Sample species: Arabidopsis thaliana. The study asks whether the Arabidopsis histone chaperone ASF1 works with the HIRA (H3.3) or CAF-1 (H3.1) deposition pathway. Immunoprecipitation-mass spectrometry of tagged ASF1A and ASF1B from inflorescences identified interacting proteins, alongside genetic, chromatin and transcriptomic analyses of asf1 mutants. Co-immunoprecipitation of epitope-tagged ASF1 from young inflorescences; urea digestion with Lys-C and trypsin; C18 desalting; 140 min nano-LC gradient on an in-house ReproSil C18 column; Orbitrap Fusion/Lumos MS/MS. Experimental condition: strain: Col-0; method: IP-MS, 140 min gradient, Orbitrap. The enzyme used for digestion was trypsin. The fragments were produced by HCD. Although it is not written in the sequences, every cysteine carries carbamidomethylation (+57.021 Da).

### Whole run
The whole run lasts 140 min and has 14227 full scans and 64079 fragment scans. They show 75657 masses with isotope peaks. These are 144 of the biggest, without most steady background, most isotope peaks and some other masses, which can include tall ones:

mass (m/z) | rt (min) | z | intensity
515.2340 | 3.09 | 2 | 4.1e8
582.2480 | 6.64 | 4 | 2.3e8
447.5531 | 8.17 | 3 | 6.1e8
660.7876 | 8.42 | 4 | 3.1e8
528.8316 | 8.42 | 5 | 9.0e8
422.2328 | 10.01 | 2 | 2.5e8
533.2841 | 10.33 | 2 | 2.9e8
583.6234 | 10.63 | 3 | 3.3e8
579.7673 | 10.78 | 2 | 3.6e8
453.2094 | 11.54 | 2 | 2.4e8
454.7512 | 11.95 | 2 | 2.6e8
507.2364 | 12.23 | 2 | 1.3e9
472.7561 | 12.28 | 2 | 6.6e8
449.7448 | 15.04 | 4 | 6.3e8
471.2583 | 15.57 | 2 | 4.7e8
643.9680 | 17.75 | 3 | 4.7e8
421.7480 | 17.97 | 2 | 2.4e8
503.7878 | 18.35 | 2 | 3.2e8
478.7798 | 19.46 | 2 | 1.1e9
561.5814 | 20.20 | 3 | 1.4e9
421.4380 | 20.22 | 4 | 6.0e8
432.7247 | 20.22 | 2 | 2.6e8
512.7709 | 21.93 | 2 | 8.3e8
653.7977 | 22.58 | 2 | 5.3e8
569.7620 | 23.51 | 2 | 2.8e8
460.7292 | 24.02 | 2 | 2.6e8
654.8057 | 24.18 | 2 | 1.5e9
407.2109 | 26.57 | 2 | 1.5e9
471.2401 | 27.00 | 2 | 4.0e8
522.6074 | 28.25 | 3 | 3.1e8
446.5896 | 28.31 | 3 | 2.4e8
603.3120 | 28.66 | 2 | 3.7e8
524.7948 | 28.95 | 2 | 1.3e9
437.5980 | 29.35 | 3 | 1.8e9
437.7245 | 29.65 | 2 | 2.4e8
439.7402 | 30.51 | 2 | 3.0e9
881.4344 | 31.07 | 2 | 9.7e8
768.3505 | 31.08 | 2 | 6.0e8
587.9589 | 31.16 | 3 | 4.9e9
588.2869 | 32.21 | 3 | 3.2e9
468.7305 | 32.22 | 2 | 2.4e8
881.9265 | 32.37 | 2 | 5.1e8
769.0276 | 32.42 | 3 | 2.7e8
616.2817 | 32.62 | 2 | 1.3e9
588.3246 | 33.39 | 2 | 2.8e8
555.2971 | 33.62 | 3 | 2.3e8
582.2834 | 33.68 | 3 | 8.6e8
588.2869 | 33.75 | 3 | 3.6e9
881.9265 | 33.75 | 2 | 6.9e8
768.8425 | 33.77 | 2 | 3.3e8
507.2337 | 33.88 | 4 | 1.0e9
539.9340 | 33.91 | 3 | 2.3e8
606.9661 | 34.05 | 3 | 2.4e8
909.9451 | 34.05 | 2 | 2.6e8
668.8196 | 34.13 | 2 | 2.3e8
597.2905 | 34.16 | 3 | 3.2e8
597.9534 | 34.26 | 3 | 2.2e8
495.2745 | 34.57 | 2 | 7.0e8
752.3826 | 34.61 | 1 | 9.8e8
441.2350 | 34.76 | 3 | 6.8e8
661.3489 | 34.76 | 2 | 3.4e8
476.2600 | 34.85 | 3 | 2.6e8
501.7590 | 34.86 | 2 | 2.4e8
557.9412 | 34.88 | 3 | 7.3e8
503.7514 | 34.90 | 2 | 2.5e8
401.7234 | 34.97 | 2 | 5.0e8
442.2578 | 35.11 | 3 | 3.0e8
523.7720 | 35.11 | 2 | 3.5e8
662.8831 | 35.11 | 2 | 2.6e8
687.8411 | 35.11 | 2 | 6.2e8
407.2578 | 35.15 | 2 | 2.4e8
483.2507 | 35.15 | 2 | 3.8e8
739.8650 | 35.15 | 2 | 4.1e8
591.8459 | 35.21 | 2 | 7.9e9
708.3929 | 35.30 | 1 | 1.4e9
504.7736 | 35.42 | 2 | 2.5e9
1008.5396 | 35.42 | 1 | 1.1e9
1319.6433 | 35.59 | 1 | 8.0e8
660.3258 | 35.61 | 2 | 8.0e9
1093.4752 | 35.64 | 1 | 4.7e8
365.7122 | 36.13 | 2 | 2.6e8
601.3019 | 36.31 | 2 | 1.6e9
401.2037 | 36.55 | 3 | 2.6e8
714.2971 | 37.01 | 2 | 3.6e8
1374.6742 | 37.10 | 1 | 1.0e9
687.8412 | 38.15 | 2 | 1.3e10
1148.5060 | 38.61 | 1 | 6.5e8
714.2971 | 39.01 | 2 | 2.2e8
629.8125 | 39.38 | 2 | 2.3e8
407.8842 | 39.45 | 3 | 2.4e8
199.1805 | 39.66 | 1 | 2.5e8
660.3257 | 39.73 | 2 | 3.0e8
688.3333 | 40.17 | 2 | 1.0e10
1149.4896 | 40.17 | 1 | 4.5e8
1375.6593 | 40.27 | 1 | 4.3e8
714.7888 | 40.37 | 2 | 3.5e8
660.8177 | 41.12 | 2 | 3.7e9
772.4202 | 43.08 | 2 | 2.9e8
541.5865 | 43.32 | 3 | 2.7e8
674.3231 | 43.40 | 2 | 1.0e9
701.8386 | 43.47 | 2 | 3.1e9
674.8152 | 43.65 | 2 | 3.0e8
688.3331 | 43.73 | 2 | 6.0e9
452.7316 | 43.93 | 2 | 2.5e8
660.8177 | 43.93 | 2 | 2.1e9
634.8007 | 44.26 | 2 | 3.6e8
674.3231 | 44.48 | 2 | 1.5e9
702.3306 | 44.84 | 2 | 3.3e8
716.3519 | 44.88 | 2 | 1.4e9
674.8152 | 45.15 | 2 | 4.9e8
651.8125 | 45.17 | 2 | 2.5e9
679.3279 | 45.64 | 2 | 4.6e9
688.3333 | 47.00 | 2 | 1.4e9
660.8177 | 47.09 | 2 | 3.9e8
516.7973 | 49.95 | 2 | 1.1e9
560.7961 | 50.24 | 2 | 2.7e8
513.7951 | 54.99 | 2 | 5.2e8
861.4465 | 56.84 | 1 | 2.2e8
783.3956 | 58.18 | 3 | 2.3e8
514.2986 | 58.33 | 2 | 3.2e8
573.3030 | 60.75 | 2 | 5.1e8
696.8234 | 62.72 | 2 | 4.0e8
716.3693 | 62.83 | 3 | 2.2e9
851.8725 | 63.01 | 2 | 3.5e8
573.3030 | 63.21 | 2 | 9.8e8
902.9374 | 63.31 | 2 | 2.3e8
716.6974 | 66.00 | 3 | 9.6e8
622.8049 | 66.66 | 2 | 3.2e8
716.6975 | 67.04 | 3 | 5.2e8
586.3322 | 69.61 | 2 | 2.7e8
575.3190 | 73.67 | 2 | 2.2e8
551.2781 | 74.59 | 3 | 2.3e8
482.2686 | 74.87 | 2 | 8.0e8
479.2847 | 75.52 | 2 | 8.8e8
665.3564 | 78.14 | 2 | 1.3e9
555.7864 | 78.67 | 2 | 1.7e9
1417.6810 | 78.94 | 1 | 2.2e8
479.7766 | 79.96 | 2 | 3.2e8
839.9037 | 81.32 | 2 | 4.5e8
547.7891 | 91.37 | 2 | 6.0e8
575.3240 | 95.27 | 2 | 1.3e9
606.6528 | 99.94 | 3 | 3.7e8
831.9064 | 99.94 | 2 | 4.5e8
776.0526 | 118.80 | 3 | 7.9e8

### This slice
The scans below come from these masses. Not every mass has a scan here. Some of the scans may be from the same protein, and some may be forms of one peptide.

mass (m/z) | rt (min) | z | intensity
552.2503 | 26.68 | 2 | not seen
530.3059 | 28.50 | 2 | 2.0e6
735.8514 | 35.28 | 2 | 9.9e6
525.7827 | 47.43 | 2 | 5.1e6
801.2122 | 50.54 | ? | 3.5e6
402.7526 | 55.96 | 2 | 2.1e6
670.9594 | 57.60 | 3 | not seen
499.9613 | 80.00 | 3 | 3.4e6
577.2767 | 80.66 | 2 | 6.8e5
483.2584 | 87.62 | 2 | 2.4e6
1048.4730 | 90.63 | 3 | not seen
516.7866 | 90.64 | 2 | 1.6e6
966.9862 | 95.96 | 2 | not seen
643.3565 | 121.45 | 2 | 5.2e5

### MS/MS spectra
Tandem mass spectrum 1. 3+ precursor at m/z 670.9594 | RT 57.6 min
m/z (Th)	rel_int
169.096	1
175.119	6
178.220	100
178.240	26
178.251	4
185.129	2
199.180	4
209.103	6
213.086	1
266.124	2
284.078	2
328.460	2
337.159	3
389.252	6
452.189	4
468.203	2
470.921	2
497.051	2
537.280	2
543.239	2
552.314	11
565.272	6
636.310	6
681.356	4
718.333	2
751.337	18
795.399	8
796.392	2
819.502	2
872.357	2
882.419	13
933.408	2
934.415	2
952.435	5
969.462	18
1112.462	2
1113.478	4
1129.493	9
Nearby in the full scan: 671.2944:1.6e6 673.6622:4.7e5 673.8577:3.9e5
Interpretation: AHQDLADMCSSNEYTLR [0.99]
Protein: Periodic tryptophan protein 2 (PWP2, Q8VYZ5)
Explained peaks: 175.119 y1, 185.129 int LA, 209.103 b2, 266.124 int HQ, 337.159 b3, 389.252 y3, 452.189 b4, 537.280 a5, 552.314 y4, 565.272 b5, 636.310 b6, 681.356 y5, 751.337 b7, 795.399 y6, 952.435 y8-NH3, 969.462 y8, 1112.462 y9-NH3, 1129.493 y9

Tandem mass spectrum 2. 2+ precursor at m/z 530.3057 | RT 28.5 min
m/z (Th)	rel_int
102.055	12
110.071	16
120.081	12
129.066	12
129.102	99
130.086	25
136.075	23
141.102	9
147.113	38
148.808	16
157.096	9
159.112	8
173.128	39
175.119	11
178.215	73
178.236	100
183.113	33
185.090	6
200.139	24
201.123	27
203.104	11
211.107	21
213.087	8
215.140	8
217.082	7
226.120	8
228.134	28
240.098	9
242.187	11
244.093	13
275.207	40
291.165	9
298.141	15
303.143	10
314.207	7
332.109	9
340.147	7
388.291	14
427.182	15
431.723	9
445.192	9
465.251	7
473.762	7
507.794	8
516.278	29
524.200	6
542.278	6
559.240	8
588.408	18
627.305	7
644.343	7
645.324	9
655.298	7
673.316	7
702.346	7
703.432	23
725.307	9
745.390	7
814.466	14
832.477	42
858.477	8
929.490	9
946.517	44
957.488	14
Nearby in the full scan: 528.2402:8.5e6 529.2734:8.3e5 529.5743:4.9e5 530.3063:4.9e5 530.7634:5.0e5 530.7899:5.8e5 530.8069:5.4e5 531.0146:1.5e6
Interpretation: LNEDSLIKK [0.99]
Protein: Periodic tryptophan protein 2 (PWP2, Q8VYZ5)
Explained peaks: 102.055 immonium E, 129.102 y1-H2O, 130.086 y1-NH3, 147.113 y1, 200.139 a2, 211.107 b2-NH3, 228.134 b2, 275.207 y2, 314.207 int SLI, 332.109 int EDS, 340.147 b3-NH3, 388.291 y3, 445.192 int EDSL, 465.251 y8-NH3(2+), 473.762 y8(2+), 559.240 b5, 588.408 y5, 655.298 b6-NH3, 703.432 y6, 814.466 y7-H2O, 832.477 y7, 929.490 y8-NH3, 946.517 y8

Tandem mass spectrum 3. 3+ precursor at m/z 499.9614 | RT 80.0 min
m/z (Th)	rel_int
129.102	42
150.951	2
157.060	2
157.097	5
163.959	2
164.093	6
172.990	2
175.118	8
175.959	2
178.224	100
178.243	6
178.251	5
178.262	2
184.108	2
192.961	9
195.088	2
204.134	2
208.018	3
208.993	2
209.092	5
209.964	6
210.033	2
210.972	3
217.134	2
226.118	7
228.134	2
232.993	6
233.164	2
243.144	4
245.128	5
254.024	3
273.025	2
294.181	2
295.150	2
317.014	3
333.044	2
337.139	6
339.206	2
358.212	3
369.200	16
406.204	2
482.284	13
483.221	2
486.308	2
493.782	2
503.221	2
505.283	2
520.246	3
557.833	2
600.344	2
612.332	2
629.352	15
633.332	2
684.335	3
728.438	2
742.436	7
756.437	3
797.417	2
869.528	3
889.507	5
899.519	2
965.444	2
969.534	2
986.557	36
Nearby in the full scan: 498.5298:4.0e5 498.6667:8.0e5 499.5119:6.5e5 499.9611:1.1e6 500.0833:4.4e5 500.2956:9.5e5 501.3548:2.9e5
Interpretation: GVLNKPFLFLGHR [0.99]
Protein: Periodic tryptophan protein 2 (PWP2, Q8VYZ5)
Explained peaks: 129.102 a2, 157.097 b2, 175.118 y1, 195.088 int GH, 217.134 int PF-CO, 228.134 int LN, 243.144 int NK, 245.128 int PF, 295.150 y2-NH3, 358.212 int PFL, 369.200 y3, 482.284 y4, 486.308 int KPFL, 493.782 y8(2+), 505.283 int PFLF, 557.833 y9(2+), 612.332 y5-NH3, 629.352 y5, 742.436 y6, 756.437 b7, 869.528 b8, 889.507 y7, 969.534 y8-NH3, 986.557 y8

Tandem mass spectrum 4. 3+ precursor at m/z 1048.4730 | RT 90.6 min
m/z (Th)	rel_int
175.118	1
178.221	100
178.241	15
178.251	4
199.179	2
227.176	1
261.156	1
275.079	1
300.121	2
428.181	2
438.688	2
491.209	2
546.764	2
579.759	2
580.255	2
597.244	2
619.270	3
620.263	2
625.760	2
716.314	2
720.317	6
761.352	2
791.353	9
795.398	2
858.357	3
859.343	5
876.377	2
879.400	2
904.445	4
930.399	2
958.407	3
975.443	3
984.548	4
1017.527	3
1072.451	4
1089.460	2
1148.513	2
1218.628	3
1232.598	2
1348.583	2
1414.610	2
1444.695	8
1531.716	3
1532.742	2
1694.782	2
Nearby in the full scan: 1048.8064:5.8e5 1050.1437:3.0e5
Interpretation: QQGHYFDVNCVTYSPDSQLLATGADDNK [0.99]
Protein: Periodic tryptophan protein 2 (PWP2, Q8VYZ5)
Explained peaks: 261.156 y2, 300.121 int SPD, 428.181 int PDSQ, 438.688 b7(2+), 491.209 y4, 597.244 b5-NH3, 619.270 y6, 716.314 b12-H2O(2+), 720.317 y7, 791.353 y8, 858.357 b7-H2O, 859.343 b7-NH3, 876.377 b7, 904.445 y9, 958.407 b8-NH3, 975.443 b8, 1017.527 y10, 1072.451 b9-NH3, 1089.460 b9, 1232.598 y12, 1348.583 b11, 1444.695 y14, 1531.716 y15, 1694.782 y16

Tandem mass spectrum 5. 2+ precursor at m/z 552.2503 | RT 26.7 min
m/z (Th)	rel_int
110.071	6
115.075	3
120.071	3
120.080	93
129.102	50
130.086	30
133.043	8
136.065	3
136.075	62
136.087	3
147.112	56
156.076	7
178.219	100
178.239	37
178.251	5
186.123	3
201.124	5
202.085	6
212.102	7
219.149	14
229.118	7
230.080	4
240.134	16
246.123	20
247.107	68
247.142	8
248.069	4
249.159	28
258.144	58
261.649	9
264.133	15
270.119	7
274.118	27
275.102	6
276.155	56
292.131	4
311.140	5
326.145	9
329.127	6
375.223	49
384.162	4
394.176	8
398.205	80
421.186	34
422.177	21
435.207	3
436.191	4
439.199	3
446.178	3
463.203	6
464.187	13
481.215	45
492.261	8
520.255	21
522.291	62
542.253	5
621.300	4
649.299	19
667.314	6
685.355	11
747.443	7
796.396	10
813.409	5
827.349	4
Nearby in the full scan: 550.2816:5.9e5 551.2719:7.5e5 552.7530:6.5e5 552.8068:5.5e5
Interpretation: YLCSVPNNH [0.99]
Protein: Periodic tryptophan protein 2 (PWP2, Q8VYZ5)
Explained peaks: 110.071 immonium H, 133.043 immonium C(cam), 136.075 immonium Y, 156.076 y1, 249.159 a2, 270.119 y2, 384.162 y3, 463.203 y4-H2O, 464.187 y4-NH3, 481.215 y4, 649.299 y6-H2O, 667.314 y6, 827.349 y7

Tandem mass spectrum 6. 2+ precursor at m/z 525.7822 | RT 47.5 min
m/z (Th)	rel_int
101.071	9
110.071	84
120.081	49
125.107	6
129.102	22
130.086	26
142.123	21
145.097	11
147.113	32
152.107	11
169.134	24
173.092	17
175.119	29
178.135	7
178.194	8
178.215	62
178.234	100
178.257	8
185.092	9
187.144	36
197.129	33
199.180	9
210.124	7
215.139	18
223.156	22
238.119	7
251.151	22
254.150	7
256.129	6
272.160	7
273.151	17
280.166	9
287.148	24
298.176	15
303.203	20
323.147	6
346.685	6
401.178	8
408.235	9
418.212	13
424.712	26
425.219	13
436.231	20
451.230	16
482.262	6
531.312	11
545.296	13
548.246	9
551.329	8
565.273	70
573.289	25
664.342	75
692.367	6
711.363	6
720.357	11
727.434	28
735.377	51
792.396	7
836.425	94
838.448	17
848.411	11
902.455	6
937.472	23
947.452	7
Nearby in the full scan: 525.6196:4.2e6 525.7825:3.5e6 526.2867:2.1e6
Interpretation: LTTAVFNER [0.99]
Protein: Periodic tryptophan protein 2 (PWP2, Q8VYZ5)
Explained peaks: 120.081 immonium F, 175.119 y1, 187.144 a2, 197.129 b2-H2O, 215.139 b2, 254.150 int TAV-H2O, 272.160 int TAV, 298.176 b3-H2O, 401.178 y3-NH3, 548.246 y4-NH3, 565.273 y4, 664.342 y5, 735.377 y6, 836.425 y7, 937.472 y8

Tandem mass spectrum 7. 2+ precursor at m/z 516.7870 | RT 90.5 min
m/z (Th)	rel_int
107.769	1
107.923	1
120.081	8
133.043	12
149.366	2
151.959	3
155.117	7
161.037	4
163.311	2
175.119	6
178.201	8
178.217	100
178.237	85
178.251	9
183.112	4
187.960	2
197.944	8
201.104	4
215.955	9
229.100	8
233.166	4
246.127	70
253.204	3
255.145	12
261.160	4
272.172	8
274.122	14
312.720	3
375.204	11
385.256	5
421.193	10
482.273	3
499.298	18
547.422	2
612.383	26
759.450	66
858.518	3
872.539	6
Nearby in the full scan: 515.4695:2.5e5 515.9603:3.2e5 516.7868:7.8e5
Interpretation: CLFINLPR [0.99]
Protein: Periodic tryptophan protein 2 (PWP2, Q8VYZ5)
Explained peaks: 120.081 immonium F, 133.043 a1, 175.119 y1, 233.166 int LF-CO, 246.127 a2, 255.145 y2-NH3, 261.160 int LF, 272.172 y2, 274.122 b2, 375.204 int FIN, 385.256 y3, 421.193 b3, 482.273 y4-NH3, 499.298 y4, 612.383 y5, 759.450 y6, 872.539 y7

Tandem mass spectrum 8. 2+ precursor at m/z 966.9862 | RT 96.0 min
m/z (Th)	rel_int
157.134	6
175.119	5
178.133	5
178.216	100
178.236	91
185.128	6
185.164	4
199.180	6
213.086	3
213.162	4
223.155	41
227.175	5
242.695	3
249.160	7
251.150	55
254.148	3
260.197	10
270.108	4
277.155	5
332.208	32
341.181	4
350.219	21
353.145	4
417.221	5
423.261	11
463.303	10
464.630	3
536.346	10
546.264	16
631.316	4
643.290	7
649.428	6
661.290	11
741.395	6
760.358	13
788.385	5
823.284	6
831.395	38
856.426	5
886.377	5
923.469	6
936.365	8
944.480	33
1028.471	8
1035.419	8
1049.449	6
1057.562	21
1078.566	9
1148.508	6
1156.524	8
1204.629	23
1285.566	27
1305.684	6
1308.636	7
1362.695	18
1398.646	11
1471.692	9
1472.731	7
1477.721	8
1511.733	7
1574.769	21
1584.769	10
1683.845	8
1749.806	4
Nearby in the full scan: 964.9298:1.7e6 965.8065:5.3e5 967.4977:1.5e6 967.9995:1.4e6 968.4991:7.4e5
Interpretation: LASSPDGTFLLAVDEQNR [0.99]
Protein: Periodic tryptophan protein 2 (PWP2, Q8VYZ5)
Explained peaks: 157.134 a2, 175.119 y1, 185.128 b2, 254.148 b3-H2O, 270.108 int PDG, 341.181 b4-H2O, 417.221 y3, 546.264 y4, 661.290 y5, 760.358 y6, 831.395 y7, 944.480 y8, 1057.562 y9, 1204.629 y10, 1305.684 y11, 1362.695 y12, 1477.721 y13, 1574.769 y14
Likely co-fragmented peptide: HLVIYDDGDQEILYLK, charge 2, m/z 967.50; its peaks: 251.150 b2, 260.197 y2, 350.219 b3, 423.261 y3, 463.303 b4, 536.346 y4, 649.428 y5, 741.395 b6, 1028.471 b9, 1156.524 b10, 1285.566 b11, 1308.636 y11, 1398.646 b12, 1471.692 y12, 1511.733 b13, 1584.769 y13, 1683.845 y14

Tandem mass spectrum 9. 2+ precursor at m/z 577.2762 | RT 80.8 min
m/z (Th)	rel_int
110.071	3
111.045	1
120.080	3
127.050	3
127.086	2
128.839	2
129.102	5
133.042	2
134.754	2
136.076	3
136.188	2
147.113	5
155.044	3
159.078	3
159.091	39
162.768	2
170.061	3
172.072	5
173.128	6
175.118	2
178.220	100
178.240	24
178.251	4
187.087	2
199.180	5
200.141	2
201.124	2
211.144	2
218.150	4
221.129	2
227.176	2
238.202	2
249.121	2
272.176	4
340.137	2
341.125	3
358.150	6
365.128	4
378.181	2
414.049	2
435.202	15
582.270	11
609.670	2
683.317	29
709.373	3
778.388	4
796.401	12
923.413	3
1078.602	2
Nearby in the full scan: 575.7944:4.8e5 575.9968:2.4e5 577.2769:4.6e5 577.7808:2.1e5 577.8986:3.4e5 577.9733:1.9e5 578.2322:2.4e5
Interpretation: GNWLTFGCAK [0.99]
Protein: Periodic tryptophan protein 2 (PWP2, Q8VYZ5)
Explained peaks: 120.080 immonium F, 129.102 y1-H2O, 133.042 immonium C(cam), 147.113 y1, 155.044 b2-NH3, 159.091 immonium W, 172.072 b2, 200.141 y2-H2O, 201.124 y2-NH3, 218.150 y2, 221.129 int TF-CO, 249.121 int TF, 340.137 b3-H2O, 341.125 b3-NH3, 358.150 b3, 365.128 int FGC, 378.181 y3, 435.202 y4, 582.270 y5, 683.317 y6, 778.388 y7-H2O, 796.401 y7

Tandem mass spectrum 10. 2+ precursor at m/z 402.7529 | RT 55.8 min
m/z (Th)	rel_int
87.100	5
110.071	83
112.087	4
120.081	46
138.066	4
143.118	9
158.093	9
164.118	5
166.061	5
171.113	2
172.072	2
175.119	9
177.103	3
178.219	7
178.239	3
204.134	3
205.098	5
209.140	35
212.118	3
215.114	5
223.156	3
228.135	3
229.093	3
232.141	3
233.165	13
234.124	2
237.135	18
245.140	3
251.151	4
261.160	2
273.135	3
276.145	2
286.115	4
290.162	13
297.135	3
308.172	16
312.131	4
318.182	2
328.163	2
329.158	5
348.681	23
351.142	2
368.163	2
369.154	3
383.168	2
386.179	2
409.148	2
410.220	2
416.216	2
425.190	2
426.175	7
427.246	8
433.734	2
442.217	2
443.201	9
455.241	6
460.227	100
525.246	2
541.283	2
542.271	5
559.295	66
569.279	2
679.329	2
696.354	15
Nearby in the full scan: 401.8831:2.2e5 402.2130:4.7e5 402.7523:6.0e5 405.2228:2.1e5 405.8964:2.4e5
Interpretation: no peptide assigned

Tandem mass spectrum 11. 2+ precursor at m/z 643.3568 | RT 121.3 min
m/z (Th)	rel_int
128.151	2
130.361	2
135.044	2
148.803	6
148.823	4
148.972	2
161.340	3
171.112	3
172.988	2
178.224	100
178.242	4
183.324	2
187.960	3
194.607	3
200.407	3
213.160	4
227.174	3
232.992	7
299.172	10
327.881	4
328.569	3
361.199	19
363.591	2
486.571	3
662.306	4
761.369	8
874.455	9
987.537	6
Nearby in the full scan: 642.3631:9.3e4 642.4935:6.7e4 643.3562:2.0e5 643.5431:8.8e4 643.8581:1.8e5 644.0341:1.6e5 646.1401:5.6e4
Interpretation: LGQLLVWDWR [0.99]
Protein: Periodic tryptophan protein 2 (PWP2, Q8VYZ5)
Explained peaks: 171.112 b2, 299.172 b3, 361.199 y2, 662.306 y4, 761.369 y5, 874.455 y6, 987.537 y7

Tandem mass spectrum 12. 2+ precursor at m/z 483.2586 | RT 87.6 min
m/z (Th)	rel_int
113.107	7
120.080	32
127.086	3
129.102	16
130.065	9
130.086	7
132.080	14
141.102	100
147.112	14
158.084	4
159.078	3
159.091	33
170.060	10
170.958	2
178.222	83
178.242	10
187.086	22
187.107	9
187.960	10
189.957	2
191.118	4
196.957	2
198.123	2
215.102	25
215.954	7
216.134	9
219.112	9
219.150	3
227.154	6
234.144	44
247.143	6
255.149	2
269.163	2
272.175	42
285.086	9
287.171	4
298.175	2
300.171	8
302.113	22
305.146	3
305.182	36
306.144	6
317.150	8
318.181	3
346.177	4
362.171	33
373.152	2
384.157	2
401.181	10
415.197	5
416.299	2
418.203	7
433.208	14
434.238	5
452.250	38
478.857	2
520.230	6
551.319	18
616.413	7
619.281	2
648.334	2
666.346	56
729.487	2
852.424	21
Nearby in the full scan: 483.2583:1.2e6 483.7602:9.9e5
Interpretation: LWDVFASK [0.99]
Protein: Periodic tryptophan protein 2 (PWP2, Q8VYZ5)
Explained peaks: 120.080 immonium F, 129.102 y1-H2O, 130.086 y1-NH3, 147.112 y1, 159.078 int AS, 159.091 immonium W, 187.107 int DV-CO, 191.118 int FA-CO, 215.102 int DV, 216.134 y2-H2O, 219.112 int FA, 219.150 int VF-CO, 234.144 y2, 247.143 int VF, 272.175 a2, 287.171 y3-H2O, 300.171 b2, 302.113 int WD, 305.182 y3, 306.144 int FAS, 318.181 int VFA, 362.171 int DVF, 401.181 int WDV, 415.197 b3, 418.203 y7-NH3(2+), 433.208 int DVFA, 434.238 y4-H2O, 452.250 y4, 551.319 y5, 648.334 y6-H2O, 666.346 y6, 852.424 y7

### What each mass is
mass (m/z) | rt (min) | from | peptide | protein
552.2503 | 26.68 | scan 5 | YLCSVPNNH | PWP2
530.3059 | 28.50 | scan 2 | LNEDSLIKK | PWP2
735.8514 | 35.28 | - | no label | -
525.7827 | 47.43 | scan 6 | LTTAVFNER | PWP2
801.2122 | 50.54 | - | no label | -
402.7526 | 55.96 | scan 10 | no label | -
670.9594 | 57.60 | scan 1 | AHQDLADMCSSNEYTLR | PWP2
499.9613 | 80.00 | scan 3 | GVLNKPFLFLGHR | PWP2
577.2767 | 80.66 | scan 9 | GNWLTFGCAK | PWP2
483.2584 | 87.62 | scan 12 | LWDVFASK | PWP2
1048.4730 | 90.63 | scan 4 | QQGHYFDVNCVTYSPDSQLLATGADDNK | PWP2
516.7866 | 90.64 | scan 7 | CLFINLPR | PWP2
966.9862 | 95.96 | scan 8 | LASSPDGTFLLAVDEQNR | PWP2
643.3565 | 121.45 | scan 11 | LGQLLVWDWR | PWP2

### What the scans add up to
- Scans 1, 2, 3, 4, 5, 6, 7, 8, 9, 11 and 12: 11 peptides of Periodic tryptophan protein 2 (PWP2, Q8VYZ5). These scans cover residues 58-83, 175-187, 349-377, 385-412, 543-550, 789-797 and 875-900 of its 900 residues.